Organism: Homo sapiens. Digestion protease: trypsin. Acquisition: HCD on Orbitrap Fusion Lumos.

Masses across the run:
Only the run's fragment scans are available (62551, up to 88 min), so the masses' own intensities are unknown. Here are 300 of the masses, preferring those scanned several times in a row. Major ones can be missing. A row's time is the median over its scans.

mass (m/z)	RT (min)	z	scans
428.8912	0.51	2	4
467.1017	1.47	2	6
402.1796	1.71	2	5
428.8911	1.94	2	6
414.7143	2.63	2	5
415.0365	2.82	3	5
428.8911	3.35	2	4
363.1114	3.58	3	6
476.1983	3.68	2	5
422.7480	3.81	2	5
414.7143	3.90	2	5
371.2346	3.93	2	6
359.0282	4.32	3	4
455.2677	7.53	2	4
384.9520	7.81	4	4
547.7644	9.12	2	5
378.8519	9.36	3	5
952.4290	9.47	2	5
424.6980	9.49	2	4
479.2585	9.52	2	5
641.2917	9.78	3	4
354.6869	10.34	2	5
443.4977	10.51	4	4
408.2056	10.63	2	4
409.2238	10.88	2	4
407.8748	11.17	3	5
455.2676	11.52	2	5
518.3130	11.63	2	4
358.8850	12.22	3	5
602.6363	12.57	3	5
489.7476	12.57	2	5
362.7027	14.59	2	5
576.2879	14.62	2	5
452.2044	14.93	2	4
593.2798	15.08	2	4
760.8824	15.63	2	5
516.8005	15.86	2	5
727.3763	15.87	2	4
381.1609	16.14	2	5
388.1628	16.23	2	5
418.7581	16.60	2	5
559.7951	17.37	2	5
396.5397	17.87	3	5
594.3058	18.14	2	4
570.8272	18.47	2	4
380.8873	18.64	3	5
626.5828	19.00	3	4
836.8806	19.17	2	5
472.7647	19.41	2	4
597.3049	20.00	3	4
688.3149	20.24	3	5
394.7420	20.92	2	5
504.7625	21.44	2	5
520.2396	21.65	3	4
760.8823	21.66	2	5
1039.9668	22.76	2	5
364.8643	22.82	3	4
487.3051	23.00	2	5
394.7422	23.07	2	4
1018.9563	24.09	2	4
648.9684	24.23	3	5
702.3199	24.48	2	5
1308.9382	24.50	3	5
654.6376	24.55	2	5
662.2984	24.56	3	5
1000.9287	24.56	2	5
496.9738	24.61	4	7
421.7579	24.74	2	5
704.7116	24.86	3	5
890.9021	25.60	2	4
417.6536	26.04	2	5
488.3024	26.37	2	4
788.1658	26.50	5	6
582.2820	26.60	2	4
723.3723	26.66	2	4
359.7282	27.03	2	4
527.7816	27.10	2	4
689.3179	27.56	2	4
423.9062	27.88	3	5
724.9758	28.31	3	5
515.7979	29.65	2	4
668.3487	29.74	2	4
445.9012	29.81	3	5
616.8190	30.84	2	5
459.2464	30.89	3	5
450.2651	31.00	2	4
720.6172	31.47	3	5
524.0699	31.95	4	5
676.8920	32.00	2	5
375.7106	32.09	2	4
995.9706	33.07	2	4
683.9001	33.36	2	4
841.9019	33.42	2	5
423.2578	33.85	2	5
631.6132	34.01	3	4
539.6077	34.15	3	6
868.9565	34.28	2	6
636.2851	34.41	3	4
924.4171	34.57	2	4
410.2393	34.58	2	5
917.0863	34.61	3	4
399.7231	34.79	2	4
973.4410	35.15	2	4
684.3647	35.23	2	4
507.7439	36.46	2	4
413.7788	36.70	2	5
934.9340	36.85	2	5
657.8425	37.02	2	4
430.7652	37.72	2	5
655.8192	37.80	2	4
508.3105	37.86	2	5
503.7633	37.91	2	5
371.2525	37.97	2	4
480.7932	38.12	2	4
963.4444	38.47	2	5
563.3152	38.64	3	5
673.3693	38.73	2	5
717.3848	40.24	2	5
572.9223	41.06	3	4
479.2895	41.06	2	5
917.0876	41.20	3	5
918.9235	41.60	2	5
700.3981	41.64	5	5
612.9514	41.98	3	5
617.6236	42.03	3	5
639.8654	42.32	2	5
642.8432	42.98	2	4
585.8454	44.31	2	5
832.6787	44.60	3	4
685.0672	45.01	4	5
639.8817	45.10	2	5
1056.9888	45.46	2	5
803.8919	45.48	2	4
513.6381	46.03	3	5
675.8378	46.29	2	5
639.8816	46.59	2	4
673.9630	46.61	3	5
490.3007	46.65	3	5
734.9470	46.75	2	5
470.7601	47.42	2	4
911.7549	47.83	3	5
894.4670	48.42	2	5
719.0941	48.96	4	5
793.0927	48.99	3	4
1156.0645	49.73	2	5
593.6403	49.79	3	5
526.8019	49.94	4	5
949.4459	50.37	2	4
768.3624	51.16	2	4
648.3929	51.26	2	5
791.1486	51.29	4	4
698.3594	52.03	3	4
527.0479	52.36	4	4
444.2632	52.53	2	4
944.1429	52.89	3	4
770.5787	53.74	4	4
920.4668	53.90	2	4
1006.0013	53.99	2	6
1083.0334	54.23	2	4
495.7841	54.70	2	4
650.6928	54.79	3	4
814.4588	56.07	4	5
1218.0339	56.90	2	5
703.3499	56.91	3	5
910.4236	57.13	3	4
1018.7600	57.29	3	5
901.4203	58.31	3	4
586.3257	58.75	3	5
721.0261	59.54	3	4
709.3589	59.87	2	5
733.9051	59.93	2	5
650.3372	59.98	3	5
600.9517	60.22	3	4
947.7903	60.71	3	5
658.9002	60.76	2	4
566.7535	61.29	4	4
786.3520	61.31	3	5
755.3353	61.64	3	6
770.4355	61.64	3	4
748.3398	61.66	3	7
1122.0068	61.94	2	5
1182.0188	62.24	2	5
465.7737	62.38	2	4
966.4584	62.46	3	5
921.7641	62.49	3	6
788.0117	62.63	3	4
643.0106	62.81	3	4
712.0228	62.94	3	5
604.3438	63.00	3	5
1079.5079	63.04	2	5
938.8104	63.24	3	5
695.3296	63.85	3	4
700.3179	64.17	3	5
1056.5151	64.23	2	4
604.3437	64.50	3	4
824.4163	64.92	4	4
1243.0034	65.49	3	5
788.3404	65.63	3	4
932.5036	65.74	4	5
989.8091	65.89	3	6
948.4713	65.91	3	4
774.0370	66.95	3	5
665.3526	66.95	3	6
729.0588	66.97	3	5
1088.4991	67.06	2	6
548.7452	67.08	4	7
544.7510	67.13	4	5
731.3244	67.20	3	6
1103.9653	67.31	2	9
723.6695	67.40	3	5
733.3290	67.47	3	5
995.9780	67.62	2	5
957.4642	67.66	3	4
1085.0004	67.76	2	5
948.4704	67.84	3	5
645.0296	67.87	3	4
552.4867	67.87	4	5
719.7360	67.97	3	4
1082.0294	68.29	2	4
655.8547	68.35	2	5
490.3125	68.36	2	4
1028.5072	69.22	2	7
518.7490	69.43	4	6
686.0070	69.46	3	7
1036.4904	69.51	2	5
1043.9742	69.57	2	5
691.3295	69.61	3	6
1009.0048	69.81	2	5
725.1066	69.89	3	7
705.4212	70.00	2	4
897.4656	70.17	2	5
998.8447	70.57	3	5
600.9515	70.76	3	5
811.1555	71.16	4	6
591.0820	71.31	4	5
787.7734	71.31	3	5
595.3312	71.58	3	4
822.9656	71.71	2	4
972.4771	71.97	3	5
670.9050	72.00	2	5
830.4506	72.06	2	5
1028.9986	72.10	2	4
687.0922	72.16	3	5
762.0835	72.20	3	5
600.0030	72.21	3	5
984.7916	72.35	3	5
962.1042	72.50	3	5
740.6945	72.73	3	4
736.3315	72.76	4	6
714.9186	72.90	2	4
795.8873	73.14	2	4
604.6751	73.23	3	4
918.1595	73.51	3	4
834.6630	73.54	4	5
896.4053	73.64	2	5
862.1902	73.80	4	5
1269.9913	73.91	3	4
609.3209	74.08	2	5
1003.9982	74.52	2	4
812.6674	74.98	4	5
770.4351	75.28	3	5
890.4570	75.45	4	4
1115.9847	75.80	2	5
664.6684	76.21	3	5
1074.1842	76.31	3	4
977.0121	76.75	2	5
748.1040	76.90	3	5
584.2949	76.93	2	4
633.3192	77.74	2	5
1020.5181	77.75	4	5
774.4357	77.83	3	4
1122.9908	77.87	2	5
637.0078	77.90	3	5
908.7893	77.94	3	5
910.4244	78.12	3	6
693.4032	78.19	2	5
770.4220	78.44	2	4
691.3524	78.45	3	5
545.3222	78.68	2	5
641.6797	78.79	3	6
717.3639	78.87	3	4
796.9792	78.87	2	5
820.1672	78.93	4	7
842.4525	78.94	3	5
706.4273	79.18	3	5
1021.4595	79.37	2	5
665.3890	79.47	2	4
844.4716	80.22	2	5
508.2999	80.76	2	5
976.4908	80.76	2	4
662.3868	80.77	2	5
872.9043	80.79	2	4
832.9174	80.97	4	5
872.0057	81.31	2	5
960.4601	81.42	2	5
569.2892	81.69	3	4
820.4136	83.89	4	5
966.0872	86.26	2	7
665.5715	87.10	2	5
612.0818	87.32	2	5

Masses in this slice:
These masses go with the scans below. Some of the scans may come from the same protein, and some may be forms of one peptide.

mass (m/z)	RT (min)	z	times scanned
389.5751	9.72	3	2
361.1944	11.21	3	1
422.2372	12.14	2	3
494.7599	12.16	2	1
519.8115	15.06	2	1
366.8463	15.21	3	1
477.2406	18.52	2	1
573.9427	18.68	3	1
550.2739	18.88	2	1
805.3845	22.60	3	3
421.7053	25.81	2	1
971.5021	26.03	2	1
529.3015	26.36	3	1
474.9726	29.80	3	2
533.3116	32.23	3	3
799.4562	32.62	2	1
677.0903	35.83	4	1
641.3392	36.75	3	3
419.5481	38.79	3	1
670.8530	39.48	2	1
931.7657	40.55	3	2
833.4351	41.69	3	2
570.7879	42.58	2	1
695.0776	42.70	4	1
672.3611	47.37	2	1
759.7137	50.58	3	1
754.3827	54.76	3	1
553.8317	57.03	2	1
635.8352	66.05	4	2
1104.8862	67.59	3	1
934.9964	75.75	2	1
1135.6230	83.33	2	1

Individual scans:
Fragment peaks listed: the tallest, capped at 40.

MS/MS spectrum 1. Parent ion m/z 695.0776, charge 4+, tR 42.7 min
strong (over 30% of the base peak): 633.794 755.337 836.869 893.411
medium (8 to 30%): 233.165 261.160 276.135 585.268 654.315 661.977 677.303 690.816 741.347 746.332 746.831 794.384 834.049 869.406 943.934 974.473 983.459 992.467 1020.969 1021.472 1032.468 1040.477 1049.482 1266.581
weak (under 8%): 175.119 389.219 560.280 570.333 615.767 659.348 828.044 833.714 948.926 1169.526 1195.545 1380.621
Peak assignments: y1 at 175.119, y5 at 654.315, y6 at 741.347, y7 at 869.406, y8 at 1032.468, y9 at 1169.526, y9++ at 585.268, y10 at 1266.581, y10++ at 633.794, y11 at 1380.621, y11++ at 690.816, y12++ at 755.337, y13++ at 836.869, y14++ at 893.411, y15++ at 943.934, y16+++ at 661.977, y17++ at 1020.969, y18++ at 1049.482, b2 at 261.160, b3 at 389.219, b8 at 794.384, y12-H2O++ at 746.332, y12-NH3++ at 746.831, y16-H2O++ at 983.459, y18-H2O++ at 1040.477, b10-H2O at 974.473, a2 at 233.165, int. FQ at 276.135, y17++ iso1 at 1021.472
Possible identities:
#1 IFQGSFGGPTLYENPHYQSPNMHR, 99%

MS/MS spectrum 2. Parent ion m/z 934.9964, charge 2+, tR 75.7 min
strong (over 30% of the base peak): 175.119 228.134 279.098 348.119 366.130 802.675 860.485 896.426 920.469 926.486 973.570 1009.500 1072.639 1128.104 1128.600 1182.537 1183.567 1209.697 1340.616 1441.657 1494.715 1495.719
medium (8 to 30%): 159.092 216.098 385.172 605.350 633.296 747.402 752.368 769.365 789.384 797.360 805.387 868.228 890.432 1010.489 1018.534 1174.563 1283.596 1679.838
Peak assignments: y1 at 175.119, y6 at 747.402, y7 at 860.485, y8 at 973.570, y9 at 1072.639, y10 at 1209.697, y10++ at 605.350, b7 at 797.360, b8 at 896.426, a7 at 769.365, precursor-NH3++ at 926.486
Possible identities:
#1 (pyro)-QSISNFHVLLLQTETR, 90%

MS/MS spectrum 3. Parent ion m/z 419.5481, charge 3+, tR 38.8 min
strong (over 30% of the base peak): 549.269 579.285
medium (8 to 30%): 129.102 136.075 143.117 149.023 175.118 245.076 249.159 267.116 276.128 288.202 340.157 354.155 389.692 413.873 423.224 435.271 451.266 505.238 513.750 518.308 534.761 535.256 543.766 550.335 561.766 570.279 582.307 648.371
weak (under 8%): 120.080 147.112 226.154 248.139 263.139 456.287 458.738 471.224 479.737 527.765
Peak assignments: y1 at 175.118, y2 at 288.202, y3 at 451.266, y4 at 550.335, y7++ at 479.737, y8++ at 543.766, y9++ at 579.285, y7-NH3++ at 471.224, y8-H2O++ at 534.761, y8-NH3++ at 535.256, y9-H2O++ at 570.279, a2 at 143.117, precursor-NH3+++ at 413.873, int. VY at 263.139, imm. Y at 136.075
Possible identities:
#1 VAQLEQVYIR, carrying a calcium ion in place of two protons (+37.947 Da) at an undetermined site, 90%

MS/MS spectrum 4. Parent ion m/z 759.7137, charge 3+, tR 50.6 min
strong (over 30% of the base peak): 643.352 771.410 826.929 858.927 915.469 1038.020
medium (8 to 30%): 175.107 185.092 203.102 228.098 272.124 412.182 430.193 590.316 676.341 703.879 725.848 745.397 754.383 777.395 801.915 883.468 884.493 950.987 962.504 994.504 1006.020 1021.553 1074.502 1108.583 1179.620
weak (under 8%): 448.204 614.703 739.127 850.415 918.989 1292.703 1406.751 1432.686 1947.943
Peak assignments: y6 at 643.352, y7 at 771.410, y8 at 884.493, y9 at 1021.553, y10 at 1108.583, y11 at 1179.620, y11++ at 590.316, y12 at 1292.703, y13 at 1406.751, y13++ at 703.879, y14++ at 777.395, y15++ at 858.927, y16++ at 915.469, y17++ at 950.987, y18++ at 994.504, y19++ at 1038.020, b2 at 203.102, b5 at 448.204, y7-NH3 at 754.383, y14-CH4SO++ at 745.397, y15-CH4SO++ at 826.929, y15-NH3++ at 850.415, y16-CH4SO++ at 883.468, y17-CH4SO++ at 918.989, y18-CH4SO++ at 962.504, y19-CH4SO++ at 1006.020, b2-H2O at 185.092, b3-H2O at 272.124, b5-H2O at 430.193, a2 at 175.107
Possible identities:
#1 TTSSAIYM(ox)NLASHIQPGTVNR, 99%

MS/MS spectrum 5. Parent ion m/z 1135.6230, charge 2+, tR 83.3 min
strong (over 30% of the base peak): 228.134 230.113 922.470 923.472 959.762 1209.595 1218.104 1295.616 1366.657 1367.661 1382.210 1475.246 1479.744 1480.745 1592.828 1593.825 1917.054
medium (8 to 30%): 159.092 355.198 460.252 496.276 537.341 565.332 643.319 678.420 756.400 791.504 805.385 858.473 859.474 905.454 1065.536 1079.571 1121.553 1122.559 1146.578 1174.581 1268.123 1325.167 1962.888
Peak assignments: y4 at 460.252, y11 at 1121.553, y13 at 1295.616, y14 at 1366.657, y15 at 1479.744, y16 at 1592.828, b4 at 355.198, b6 at 565.332, b7 at 678.420, b8 at 791.504, a6 at 537.341, y11 iso1 at 1122.559, y16 iso1 at 1593.825
Possible identities:
#1 LPGSPLILIASSGPSSSVFPTSR, 90%

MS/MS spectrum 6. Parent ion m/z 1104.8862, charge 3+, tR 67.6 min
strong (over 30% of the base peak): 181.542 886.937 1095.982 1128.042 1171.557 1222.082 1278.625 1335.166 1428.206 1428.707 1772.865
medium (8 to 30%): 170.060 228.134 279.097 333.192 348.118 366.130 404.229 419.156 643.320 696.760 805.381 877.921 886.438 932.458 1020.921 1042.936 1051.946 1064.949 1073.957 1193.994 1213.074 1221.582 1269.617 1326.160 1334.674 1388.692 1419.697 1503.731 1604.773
Peak assignments: no ion series assigned
Possible identities: no reliable match

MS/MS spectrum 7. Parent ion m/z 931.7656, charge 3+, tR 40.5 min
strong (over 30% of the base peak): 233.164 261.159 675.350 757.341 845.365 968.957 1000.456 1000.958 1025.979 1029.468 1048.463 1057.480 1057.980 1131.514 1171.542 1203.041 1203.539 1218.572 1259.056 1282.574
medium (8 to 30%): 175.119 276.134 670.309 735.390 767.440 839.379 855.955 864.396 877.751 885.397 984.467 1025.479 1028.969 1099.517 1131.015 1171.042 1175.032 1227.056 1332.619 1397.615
Against scan 1, this peptide measures about 15.99 Da heavier. Shared peaks include scan 1's b2 and y1. Moved by the same mass: scan 1's y5 to 670.309, y6 to 757.341, y7 to 885.397, y8 to 1048.463, y10 to 1282.574.
Peak assignments: y1 at 175.119, y5 at 670.309, y6 at 757.341, y7 at 885.397, y8 at 1048.463, y10 at 1282.574, y16++ at 1000.456, y17++ at 1028.969, y18++ at 1057.480, y19++ at 1131.015, y21++ at 1203.041, b2 at 261.159, y8-CH4SO at 984.467, y10-CH4SO at 1218.572, y11-CH4SO at 1332.619, y18-CH4SO++ at 1025.479, y21-CH4SO++ at 1171.042, a2 at 233.164, y16++ iso1 at 1000.958, y19++ iso1 at 1131.514, y21-CH4SO++ iso1 at 1171.542, y21++ iso1 at 1203.539
Possible identities:
#1 IFQGSFGGPTLYENPHYQSPNM(ox)HR, 99%

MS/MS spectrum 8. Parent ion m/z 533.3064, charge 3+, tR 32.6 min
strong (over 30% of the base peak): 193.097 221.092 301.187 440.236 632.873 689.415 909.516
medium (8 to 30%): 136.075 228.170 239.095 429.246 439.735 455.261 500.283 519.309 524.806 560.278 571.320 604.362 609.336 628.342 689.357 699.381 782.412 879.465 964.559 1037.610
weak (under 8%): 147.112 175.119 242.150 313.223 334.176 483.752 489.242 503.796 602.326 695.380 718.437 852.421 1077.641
Peak assignments: y1 at 147.112, y3 at 301.187, y5 at 429.246, y6 at 500.283, y7 at 571.320, y8 at 628.342, y9 at 699.381, y11 at 909.516, y11++ at 455.261, y12 at 1037.610, y12++ at 519.309, y14++ at 604.362, y15++ at 632.873, y16++ at 689.415, b2 at 221.092, b3 at 334.176, a2 at 193.097, int. VK at 228.170, int. LGA at 242.150, imm. Y at 136.075
Possible identities:
#1 GYLGAVKPLAGAAGAPGK, 99%

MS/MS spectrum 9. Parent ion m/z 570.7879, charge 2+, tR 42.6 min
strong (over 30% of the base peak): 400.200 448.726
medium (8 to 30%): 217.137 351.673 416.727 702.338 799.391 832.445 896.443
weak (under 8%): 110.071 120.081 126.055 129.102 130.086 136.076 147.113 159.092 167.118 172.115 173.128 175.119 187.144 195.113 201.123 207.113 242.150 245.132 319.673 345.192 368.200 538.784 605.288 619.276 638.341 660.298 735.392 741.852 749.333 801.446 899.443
Peak assignments: y1 at 175.119, y4 at 605.288, y5 at 702.338, y5++ at 351.673, y6 at 799.391, y6++ at 400.200, y7 at 896.443, y7++ at 448.726, b2 at 245.132, y5-CH4SO at 638.341, y5-CH4SO++ at 319.673, y6-CH4SO at 735.392, y6-CH4SO++ at 368.200, y7-CH4SO at 832.445, y7-CH4SO++ at 416.727, a2 at 217.137, int. PP-CO at 167.118, int. PP at 195.113, imm. W at 159.092
Possible identities:
#1 MLPPPPM(ox)WR, 99%

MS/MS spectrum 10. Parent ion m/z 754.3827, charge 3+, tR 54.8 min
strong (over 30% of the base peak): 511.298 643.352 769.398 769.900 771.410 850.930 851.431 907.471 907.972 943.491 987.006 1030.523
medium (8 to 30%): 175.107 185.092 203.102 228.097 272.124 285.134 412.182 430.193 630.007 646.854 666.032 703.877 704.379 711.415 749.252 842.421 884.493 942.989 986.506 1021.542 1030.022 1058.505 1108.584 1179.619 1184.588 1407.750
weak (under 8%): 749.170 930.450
Against scan 4, this peptide measures about 15.99 Da lighter. Shared peaks include that scan's b2, y6, y7, y8, y10, y11 and y13++. Shifted by that mass, divided by the ion's charge: that scan's y14++ to 769.398, y15++ to 850.930, y16++ to 907.471, y17++ to 942.989, y18++ to 986.506.
Peak assignments: y6 at 643.352, y7 at 771.410, y8 at 884.493, y10 at 1108.584, y11 at 1179.619, y12++ at 646.854, y13++ at 703.877, y14++ at 769.398, y15++ at 850.930, y16++ at 907.471, y17++ at 942.989, y18++ at 986.506, y19++ at 1030.022, b2 at 203.102, y15-NH3++ at 842.421, b2-H2O at 185.092, b3-H2O at 272.124, b5-H2O at 430.193, a2 at 175.107, y13++ iso1 at 704.379, y14++ iso1 at 769.900, y15++ iso1 at 851.431, y16++ iso1 at 907.972, y18++ iso1 at 987.006
Possible identities:
#1 TTSSAIYMNLASHIQPGTVNR, 99%

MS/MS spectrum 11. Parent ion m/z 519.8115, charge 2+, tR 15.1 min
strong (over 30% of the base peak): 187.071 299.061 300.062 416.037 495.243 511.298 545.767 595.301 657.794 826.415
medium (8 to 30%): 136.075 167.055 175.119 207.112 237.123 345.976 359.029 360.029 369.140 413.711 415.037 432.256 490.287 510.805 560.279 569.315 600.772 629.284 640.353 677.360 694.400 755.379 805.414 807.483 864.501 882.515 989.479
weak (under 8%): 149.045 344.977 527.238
Peak assignments: y1 at 175.119, y8 at 882.515, b6 at 694.400, b7 at 807.483, b8 at 864.501, precursor-H2O++ at 510.805, precursor-NH3++ at 511.298
Possible identities:
#1 RPNNLVIGR, 98%

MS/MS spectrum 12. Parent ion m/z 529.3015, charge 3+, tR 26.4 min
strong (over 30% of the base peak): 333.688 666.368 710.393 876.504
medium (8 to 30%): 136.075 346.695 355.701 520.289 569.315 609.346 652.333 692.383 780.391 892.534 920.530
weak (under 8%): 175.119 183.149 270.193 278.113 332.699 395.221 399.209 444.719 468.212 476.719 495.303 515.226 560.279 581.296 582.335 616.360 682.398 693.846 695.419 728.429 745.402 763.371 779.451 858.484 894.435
Peak assignments: y1 at 175.119, y3 at 399.209, y5 at 569.315, y6 at 666.368, y6++ at 333.688, y7 at 779.451, y8 at 876.504, b2 at 270.193, b5 at 495.303, b6 at 609.346, b7 at 710.393, b7++ at 355.701, b9 at 920.530, b7-H2O at 692.383, b7-H2O++ at 346.695, b8-H2O++ at 395.221, a7 at 682.398, a9 at 892.534
Possible identities:
#1 RLPGANTPLPGLSHR, 99%

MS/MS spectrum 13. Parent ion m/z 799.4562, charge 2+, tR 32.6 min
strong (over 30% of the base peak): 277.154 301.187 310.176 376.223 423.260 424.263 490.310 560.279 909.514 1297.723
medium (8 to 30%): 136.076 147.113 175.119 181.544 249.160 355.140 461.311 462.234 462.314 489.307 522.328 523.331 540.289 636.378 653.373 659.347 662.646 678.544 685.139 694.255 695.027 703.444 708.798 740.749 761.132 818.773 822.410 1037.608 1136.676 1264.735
Same neutral mass as scan 8, at another charge and at about the same time. Recurring here: scan 8's y1, y3, y11 and y12.
Peak assignments: y1 at 147.113, y3 at 301.187, y11 at 909.514, y12 at 1037.608, y13 at 1136.676, y15 at 1264.735, b5 at 462.234, b15 at 1297.723, imm. Y at 136.076
Possible identities:
#1 GYLGAVKPLAGAAGAPGK, 90%

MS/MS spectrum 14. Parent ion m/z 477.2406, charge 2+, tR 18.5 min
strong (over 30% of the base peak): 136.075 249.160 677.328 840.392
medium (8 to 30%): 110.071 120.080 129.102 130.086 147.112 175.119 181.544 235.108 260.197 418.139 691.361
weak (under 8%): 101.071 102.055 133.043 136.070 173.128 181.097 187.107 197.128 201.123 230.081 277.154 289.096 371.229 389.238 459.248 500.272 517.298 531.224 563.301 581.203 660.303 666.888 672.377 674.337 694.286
Peak assignments: y1 at 147.112, y2 at 260.197, y3 at 389.238, y4 at 517.298, y5 at 677.328, y6 at 840.392, b2 at 277.154, b5 at 694.286, y1-H2O at 129.102, y1-NH3 at 130.086, y3-H2O at 371.229, y4-NH3 at 500.272, y5-NH3 at 660.303, a2 at 249.160, int. C(cam)Q at 289.096, int. C(cam)QE at 418.139, int. C(cam)QEL at 531.224, int. YC(cam)QE at 581.203, imm. Q at 101.071, imm. E at 102.055, imm. C(cam) at 133.043, imm. Y at 136.075
Possible identities:
#1 LYC(cam)QELK, 99%

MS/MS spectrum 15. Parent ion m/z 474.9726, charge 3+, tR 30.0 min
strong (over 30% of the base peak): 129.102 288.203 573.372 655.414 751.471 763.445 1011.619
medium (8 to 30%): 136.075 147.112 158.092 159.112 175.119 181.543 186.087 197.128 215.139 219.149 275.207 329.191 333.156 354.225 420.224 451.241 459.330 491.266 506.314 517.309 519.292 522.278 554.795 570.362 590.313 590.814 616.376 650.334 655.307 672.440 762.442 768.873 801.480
Peak assignments: y1 at 147.112, y2 at 275.207, y4 at 459.330, y5 at 573.372, y6 at 672.440, y7 at 801.480, y9 at 1011.619, y9++ at 506.314, y10++ at 570.362, y12++ at 655.414, b7 at 751.471, y1-H2O at 129.102
Possible identities:
#1 LGLKPLEVNAIKK, 99%

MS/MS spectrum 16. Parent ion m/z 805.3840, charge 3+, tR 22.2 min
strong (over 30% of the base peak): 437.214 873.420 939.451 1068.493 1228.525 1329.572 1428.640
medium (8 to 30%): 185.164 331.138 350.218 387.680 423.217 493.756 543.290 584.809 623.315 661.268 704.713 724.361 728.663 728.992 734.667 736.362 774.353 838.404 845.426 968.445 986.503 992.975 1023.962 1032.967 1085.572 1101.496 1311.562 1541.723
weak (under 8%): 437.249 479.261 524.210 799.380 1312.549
Peak assignments: y3 at 437.249, y5 at 623.315, y6 at 724.361, y7 at 838.404, y8 at 939.451, y9 at 1068.493, y10 at 1228.525, y11 at 1329.572, y12 at 1428.640, y13 at 1541.723, y17++ at 968.445, y18++ at 1032.967, y19++ at 1101.496, y19+++ at 734.667, b3 at 350.218, b4 at 479.261, b7 at 736.362, b8 at 873.420, b8++ at 437.214, b9 at 986.503, b9++ at 493.756, b10 at 1085.572, b10++ at 543.290, y11-H2O at 1311.562, y11-NH3 at 1312.549, y18-H2O++ at 1023.962, b11-H2O++ at 584.809, a2 at 185.164, a8 at 845.426, precursor-H2O+++ at 799.380
Possible identities:
#1 VLHEAEGHIVTC(cam)ETNTGEVYR, 99%

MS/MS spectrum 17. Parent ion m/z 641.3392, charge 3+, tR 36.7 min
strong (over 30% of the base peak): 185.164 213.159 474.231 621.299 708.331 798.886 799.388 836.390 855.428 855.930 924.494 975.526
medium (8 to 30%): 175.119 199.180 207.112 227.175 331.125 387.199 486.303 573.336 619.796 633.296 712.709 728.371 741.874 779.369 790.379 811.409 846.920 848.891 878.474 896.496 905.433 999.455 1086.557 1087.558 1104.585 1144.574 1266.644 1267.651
Peak assignments: y4 at 486.303, y5 at 573.336, y8 at 878.474, y9 at 975.526, y15++ at 798.886, y16++ at 855.428, b2 at 213.159, y10-H2O at 1086.557, y15-NH3++ at 790.379, y16-NH3++ at 846.920, a2 at 185.164
Possible identities:
#1 VLINGSAYQ(deam)PSFASPNKK, 50%
#2 VLIN(deam)GSAYQPSFASPNKK, 45%

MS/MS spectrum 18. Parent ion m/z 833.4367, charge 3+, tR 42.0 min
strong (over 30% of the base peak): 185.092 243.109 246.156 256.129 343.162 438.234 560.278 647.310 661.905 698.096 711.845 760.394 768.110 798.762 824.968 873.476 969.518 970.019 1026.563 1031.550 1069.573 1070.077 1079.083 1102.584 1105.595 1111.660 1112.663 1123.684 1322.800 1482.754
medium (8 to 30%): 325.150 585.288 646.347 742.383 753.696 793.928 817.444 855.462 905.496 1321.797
Peak assignments: y2 at 246.156, y5 at 560.278, y6 at 647.310, y7 at 760.394, y8 at 873.476, y10 at 1031.550, y11 at 1102.584, b2 at 185.092, b3 at 256.129, b4 at 343.162, b6 at 585.288, b19++ at 970.019, y7-H2O at 742.383, y8-H2O at 855.462, b4-H2O at 325.150, b5-H2O at 438.234
Possible identities:
#1 SPASIEVVK(cam)PMEAASAILSQADAR, 50%
#2 SPASIEVVKPM(cam)EAASAILSQADAR, 20%

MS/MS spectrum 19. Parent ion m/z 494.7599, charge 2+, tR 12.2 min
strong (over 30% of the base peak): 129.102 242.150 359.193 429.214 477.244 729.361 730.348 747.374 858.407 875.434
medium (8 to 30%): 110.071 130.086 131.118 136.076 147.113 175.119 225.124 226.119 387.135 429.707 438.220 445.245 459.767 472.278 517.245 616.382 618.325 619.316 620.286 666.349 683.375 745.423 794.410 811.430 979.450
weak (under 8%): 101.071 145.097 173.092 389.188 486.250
Peak assignments: y1 at 147.113, y3 at 359.193, y4 at 472.278, y5 at 619.316, y6 at 747.374, y7 at 875.434, y7++ at 438.220, b2 at 242.150, b4 at 517.245, y1-H2O at 129.102, y1-NH3 at 130.086, y6-CH4SO at 683.375, y6-H2O at 729.361, y6-NH3 at 730.348, y7-CH4SO at 811.430, y7-NH3 at 858.407, y7-H2O++ at 429.214, y7-NH3++ at 429.707, b2-NH3 at 225.124, precursor-NH3++ at 486.250, int. QM(ox)L at 389.188, imm. Q at 101.071
Possible identities:
#1 IQQM(ox)LPDK, 99%

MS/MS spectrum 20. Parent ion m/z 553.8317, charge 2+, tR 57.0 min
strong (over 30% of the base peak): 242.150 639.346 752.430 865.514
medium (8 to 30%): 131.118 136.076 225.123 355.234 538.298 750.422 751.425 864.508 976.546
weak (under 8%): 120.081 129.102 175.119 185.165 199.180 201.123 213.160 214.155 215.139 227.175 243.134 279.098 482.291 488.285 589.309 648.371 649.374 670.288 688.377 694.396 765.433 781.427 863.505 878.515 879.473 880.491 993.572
Peak assignments: y1 at 175.119, y4 at 538.298, y5 at 639.346, y6 at 752.430, y7 at 865.514, y8 at 993.572, b2 at 242.150, b3 at 355.234, y8-NH3 at 976.546, y8-H2O++ at 488.285, b2-NH3 at 225.123, a2 at 214.155, int. IL-CO at 199.180, int. LT at 215.139, int. IL at 227.175, imm. Y at 136.076
Possible identities:
#1 LQILTSYLR, 99%

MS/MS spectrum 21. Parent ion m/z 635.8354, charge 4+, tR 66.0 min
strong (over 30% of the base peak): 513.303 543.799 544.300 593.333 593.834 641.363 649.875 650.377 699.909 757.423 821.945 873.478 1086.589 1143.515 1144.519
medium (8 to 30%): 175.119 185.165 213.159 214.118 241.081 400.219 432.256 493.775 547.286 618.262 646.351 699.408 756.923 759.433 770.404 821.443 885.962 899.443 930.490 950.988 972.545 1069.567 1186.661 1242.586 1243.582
Peak assignments: y1 at 175.119, y3 at 432.256, y4 at 547.286, y5 at 646.351, y6 at 759.433, y7 at 873.478, y8 at 972.545, y9 at 1086.589, y9++ at 543.799, y10++ at 593.333, y11++ at 649.875, y12++ at 699.408, y13++ at 756.923, y14++ at 821.443, y15++ at 885.962, b4 at 400.219, b5 at 513.303, b6 at 641.363, b7 at 770.404, b8 at 899.443, b10 at 1143.515, b11 at 1242.586, y9-NH3 at 1069.567, int. VL-CO at 185.165, int. VL at 213.159, int. VN at 214.118, y9++ iso1 at 544.300, y10++ iso1 at 593.834, y11++ iso1 at 650.377, b10 iso1 at 1144.519, b11 iso1 at 1243.582
Possible identities:
#1 DKGVLQEEEDVLVNVNLVDKER, 99%

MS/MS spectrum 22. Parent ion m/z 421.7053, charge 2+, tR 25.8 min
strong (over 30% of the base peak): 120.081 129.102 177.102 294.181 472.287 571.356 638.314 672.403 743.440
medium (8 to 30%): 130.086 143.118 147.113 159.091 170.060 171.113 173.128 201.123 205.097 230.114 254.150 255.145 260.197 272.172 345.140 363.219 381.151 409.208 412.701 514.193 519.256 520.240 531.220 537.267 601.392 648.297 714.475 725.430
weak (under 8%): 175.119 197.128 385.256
Peak assignments: y1 at 147.113, y2 at 294.181, y3 at 409.208, y4 at 537.267, y5 at 638.314, b2 at 205.097, y1-H2O at 129.102, y1-NH3 at 130.086, y4-H2O at 519.256, y4-NH3 at 520.240, b5-H2O at 531.220, a2 at 177.102, precursor-H2O++ at 412.701, int. TQ at 230.114, int. TQD at 345.140, imm. F at 120.081
Possible identities:
#1 GFTQDFK, 99%

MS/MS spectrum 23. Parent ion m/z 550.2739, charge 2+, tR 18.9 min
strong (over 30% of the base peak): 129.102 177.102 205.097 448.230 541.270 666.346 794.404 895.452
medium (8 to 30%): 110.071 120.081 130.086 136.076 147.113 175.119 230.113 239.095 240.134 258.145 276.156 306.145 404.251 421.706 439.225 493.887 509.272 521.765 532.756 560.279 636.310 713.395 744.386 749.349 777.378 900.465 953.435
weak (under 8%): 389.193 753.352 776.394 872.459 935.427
Against scan 22, the neutral mass is about 257.14 Da heavier. Shared peaks include that scan's b2 and y1. Moved by the same mass: scan 22's y3 to 666.346 (y5 here), y4 to 794.404 (y6 here), y5 to 895.452 (y7 here).
Peak assignments: y1 at 147.113, y2 at 276.156, y3 at 404.251, y5 at 666.346, y6 at 794.404, y7 at 895.452, y7++ at 448.230, y8++ at 521.765, b2 at 205.097, b3 at 306.145, b8 at 953.435, y1-H2O at 129.102, y1-NH3 at 130.086, y2-H2O at 258.145, y6-H2O at 776.394, y6-NH3 at 777.378, y6-NH3++ at 389.193, y7-H2O++ at 439.225, b8-H2O at 935.427, a2 at 177.102, precursor-H2O++ at 541.270, int. TQ at 230.113, imm. F at 120.081
Possible identities:
#1 GFTQDFKEK, 99%

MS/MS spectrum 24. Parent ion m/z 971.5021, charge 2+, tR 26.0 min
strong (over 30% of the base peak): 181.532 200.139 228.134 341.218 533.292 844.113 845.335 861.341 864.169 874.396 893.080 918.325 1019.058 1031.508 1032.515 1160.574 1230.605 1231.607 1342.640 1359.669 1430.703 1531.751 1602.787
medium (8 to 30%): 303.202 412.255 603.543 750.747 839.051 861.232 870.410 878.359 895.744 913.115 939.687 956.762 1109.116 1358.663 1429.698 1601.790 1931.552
Peak assignments: y3 at 303.202, y5 at 533.292, y9 at 1031.508, y11 at 1230.605, y12 at 1358.663, y13 at 1429.698, y15 at 1601.790, b2 at 228.134, b3 at 341.218, b4 at 412.255, a2 at 200.139, y9 iso1 at 1032.515, y11 iso1 at 1231.607, y12 iso1 at 1359.669
Possible identities:
#1 NLIATAQAQNQQQTEGVK, 99%

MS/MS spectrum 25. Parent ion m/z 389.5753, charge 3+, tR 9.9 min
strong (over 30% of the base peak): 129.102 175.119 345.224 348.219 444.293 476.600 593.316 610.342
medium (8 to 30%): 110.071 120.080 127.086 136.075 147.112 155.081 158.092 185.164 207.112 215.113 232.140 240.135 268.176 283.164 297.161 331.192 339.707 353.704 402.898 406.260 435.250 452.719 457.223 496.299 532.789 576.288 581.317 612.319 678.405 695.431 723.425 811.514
Peak assignments: y1 at 175.119, y2 at 232.140, y3 at 345.224, y4 at 444.293, b4 at 496.299, b5 at 610.342, b6 at 723.425, y1-NH3 at 158.092, y2-NH3 at 215.113, b2-NH3 at 268.176, b5-NH3 at 593.316, b5-NH3++ at 297.161, b6-NH3++ at 353.704, a6 at 695.431
Possible identities:
#1 KRPNNLVIGR, 99%

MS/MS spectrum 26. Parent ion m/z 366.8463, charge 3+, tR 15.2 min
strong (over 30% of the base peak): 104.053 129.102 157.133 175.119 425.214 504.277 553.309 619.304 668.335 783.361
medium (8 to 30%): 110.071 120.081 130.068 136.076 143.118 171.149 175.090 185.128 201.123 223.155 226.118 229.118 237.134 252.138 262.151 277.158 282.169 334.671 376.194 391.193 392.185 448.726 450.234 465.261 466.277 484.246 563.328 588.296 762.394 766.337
Peak assignments: y1 at 175.119, y2 at 262.151, y3 at 425.214, y4 at 553.309, y4++ at 277.158, y5 at 668.335, y5++ at 334.671, y6 at 783.361, y6++ at 392.185, y7++ at 448.726, y8++ at 484.246, y6-NH3 at 766.337, a2 at 175.090, int. AI-CO at 157.133, int. AI at 185.128, int. ID-CO at 201.123, int. ID at 229.118, imm. M at 104.053, imm. Y at 136.076
Possible identities:
#1 MAIDDKYSR, 99%

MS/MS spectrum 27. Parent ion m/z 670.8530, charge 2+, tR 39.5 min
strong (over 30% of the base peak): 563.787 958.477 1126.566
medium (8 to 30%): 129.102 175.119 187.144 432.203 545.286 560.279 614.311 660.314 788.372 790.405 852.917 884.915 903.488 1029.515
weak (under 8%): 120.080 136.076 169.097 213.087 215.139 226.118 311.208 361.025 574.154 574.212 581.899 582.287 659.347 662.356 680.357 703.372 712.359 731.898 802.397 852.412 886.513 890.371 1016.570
Peak assignments: y1 at 175.119, y3 at 432.203, y4 at 545.286, y5 at 660.314, y6 at 788.372, y8 at 958.477, y9 at 1029.515, y10 at 1126.566, y10++ at 563.787, y11++ at 614.311, b2 at 215.139, a2 at 187.144, int. PA at 169.097, int. PAG at 226.118, int. PAGLQD at 582.287
Possible identities:
#1 ITPAGLQDLPC(cam)R, 99%

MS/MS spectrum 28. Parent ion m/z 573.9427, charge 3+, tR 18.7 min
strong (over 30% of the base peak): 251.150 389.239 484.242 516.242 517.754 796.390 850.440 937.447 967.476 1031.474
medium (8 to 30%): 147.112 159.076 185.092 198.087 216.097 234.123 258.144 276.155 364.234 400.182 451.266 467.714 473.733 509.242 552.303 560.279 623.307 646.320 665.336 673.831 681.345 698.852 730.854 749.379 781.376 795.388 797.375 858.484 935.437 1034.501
Peak assignments: y7++ at 467.714, y8 at 1031.474, y8++ at 516.242, y10++ at 623.307, y11++ at 673.831, y12++ at 730.854, y13++ at 781.376, b2 at 159.076, y8-CH4SO at 967.476, y8-CH4SO++ at 484.242, y12-CH4SO++ at 698.852, y13-CH4SO++ at 749.379
Possible identities:
#1 SATNTTLPHM(ox)LM(ox)SQR, 99%

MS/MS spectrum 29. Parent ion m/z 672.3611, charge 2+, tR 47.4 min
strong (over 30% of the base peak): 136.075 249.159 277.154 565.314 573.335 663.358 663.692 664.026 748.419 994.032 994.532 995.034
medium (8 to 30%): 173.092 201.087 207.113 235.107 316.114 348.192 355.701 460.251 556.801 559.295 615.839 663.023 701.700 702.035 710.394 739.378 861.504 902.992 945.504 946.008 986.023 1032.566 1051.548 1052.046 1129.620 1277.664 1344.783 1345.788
Peak assignments: y8 at 748.419, y9 at 861.504, y11 at 1032.566, y12 at 1129.620, y12++ at 565.314, y13++ at 615.839, y12-NH3++ at 556.801, precursor-H2O++ at 663.358
Possible identities:
#1 (ac)-ATPGNLGSSVLASK, 90%

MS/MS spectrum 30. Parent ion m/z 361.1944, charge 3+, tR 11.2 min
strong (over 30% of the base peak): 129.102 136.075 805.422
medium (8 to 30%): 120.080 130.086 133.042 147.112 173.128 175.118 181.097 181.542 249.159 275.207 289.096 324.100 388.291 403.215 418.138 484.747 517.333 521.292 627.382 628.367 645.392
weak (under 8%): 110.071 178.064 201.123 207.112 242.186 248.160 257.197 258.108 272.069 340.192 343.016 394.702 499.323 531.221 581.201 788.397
Relative to scan 14, this peptide measures about 128.09 Da heavier. The peaks in common include scan 14's y1. Moved by the same mass: that scan's y2 to 388.291 (y3 here), y3 to 517.333 (y4 here), y4 to 645.392 (y5 here), y5 to 805.422 (y6 here).
Peak assignments: y1 at 147.112, y2 at 275.207, y3 at 388.291, y4 at 517.333, y5 at 645.392, y6 at 805.422, y6++ at 403.215, y7++ at 484.747, y1-H2O at 129.102, y1-NH3 at 130.086, y2-H2O at 257.197, y4-H2O at 499.323, y5-H2O at 627.382, y5-NH3 at 628.367, y6-NH3 at 788.397, y6-NH3++ at 394.702, a2 at 249.159, int. LK at 242.186, int. QE at 258.108, int. C(cam)Q at 289.096, int. YC(cam) at 324.100, int. C(cam)QE at 418.138, int. C(cam)QEL at 531.221, int. YC(cam)QE at 581.201, imm. C(cam) at 133.042, imm. Y at 136.075
Possible identities:
#1 LYC(cam)QELKK, 99%

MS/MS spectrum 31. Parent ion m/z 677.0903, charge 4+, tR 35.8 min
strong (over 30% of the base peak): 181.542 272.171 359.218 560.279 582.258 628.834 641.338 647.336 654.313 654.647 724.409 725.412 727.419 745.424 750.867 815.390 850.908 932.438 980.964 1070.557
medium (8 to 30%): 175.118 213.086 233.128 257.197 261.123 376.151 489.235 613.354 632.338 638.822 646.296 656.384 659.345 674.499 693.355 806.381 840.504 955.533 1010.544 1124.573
Peak assignments: y1 at 175.118, y2 at 272.171, y5 at 656.384, y6 at 727.419, y7 at 840.504, y8 at 955.533, y9 at 1070.557, y11++ at 628.834, y12++ at 693.355, y13++ at 750.867, y14++ at 815.390, y15++ at 850.908, y16++ at 932.438, y17++ at 980.964, y17+++ at 654.313, b2 at 257.197, b5 at 632.338, b6 at 745.424, y14-H2O++ at 806.381, int. PD at 213.086, int. PY-CO at 233.128, int. PY at 261.123, int. PDY at 376.151, int. PDYL at 489.235, y17+++ iso1 at 654.647
Possible identities:
#1 KKPDYLPYAEDESVDDLAQQKPR, 99%

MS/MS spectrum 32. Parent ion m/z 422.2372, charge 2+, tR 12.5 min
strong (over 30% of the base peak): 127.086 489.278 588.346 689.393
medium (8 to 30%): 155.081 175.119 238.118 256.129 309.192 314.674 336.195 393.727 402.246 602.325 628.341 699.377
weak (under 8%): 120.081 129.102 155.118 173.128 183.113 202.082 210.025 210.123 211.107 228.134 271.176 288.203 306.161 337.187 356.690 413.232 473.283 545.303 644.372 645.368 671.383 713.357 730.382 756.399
Peak assignments: y1 at 175.119, y2 at 288.203, y3 at 402.246, y4 at 489.278, y5 at 588.346, y6 at 689.393, y7++ at 393.727, b2 at 155.081, b3 at 256.129, y2-NH3 at 271.176, y6-H2O at 671.383, y6-H2O++ at 336.195, b3-H2O at 238.118, b4-H2O at 337.187, a2 at 127.086, a3 at 228.134, precursor-H2O++ at 413.232, int. SN at 202.082
Possible identities:
#1 GPTVSNIR, 99%

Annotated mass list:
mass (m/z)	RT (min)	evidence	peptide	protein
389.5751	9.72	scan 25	KRPNNLVIGR	RPF2
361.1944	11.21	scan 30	LYC(cam)QELKK	GNL3
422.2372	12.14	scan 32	GPTVSNIR	RPF2
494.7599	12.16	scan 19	IQQM(ox)LPDK	RCOR1 (or a close relative)
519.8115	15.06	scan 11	RPNNLVIGR	RPF2
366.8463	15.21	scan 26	MAIDDKYSR	SART1
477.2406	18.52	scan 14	LYC(cam)QELK	GNL3
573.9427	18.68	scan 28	SATNTTLPHM(ox)LM(ox)SQR	GATAD2B
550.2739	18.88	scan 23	GFTQDFKEK	SART1
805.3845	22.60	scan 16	VLHEAEGHIVTC(cam)ETNTGEVYR	SNRPD3
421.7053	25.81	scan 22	GFTQDFK	SART1
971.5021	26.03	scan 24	NLIATAQAQNQQQTEGVK	SUPT7L
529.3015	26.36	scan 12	RLPGANTPLPGLSHR	PHF12
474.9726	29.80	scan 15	LGLKPLEVNAIKK	SART1
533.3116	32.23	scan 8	GYLGAVKPLAGAAGAPGK	CBX4
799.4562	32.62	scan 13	GYLGAVKPLAGAAGAPGK	CBX4
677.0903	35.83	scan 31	KKPDYLPYAEDESVDDLAQQKPR	SART1
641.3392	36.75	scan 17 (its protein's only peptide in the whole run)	VLINGSAYQ(deam)PSFASPNKK (site uncertain)	SON (rests on one peptide)
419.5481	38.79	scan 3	VAQLEQVYIR + a calcium ion in place of two protons (+37.947 Da) (site open)	SNRPD3
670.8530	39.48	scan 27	ITPAGLQDLPC(cam)R	FBXL6
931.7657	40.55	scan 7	IFQGSFGGPTLYENPHYQSPNM(ox)HR	BRIX1
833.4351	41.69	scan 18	SPASIEVVK(cam)PMEAASAILSQADAR (only a guess)	GNL3, if the peptide is right
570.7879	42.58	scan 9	MLPPPPM(ox)WR	RNPS1
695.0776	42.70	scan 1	IFQGSFGGPTLYENPHYQSPNMHR	BRIX1
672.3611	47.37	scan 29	(ac)-ATPGNLGSSVLASK	PIP4K2A
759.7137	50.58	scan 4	TTSSAIYM(ox)NLASHIQPGTVNR	GATAD2B
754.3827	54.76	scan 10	TTSSAIYMNLASHIQPGTVNR	GATAD2B
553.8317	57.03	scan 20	LQILTSYLR	GPATCH11
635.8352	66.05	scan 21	DKGVLQEEEDVLVNVNLVDKER	SART1
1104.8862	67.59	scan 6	not assigned	-
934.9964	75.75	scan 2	(pyro)-QSISNFHVLLLQTETR	FNBP4
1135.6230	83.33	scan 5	LPGSPLILIASSGPSSSVFPTSR	KANSL3

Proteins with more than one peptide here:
- Scans 3 and 16: 2 peptides of Small nuclear ribonucleoprotein Sm D3 (SNRPD3, P62318). These scans cover residues 9-29 and 55-64 of its 126 residues.
- Scans 4, 10 and 28: 2 peptides of Transcriptional repressor p66-beta (GATAD2B, Q8WXI9). These scans cover residues 250-264 and 311-331 of its 593 residues.
- Scans 11, 25 and 32: 3 peptides of Ribosome production factor 2 homolog (RPF2, Q9H7B2). These scans cover residues 98-107 and 169-176 of its 306 residues.
- Scans 14 and 30: 2 peptides of Guanine nucleotide-binding protein-like 3 (GNL3, Q9BVP2). These scans cover residues 129-136 of its 549 residues. Scan 18 may belong here too.
- Scans 15, 21, 22, 23, 26 and 31: 6 peptides of U4/U6.U5 tri-snRNP-associated protein 1 (SART1, O43290). These scans cover residues 130-142, 278-299, 309-331, 679-687 and 693-701 of its 800 residues.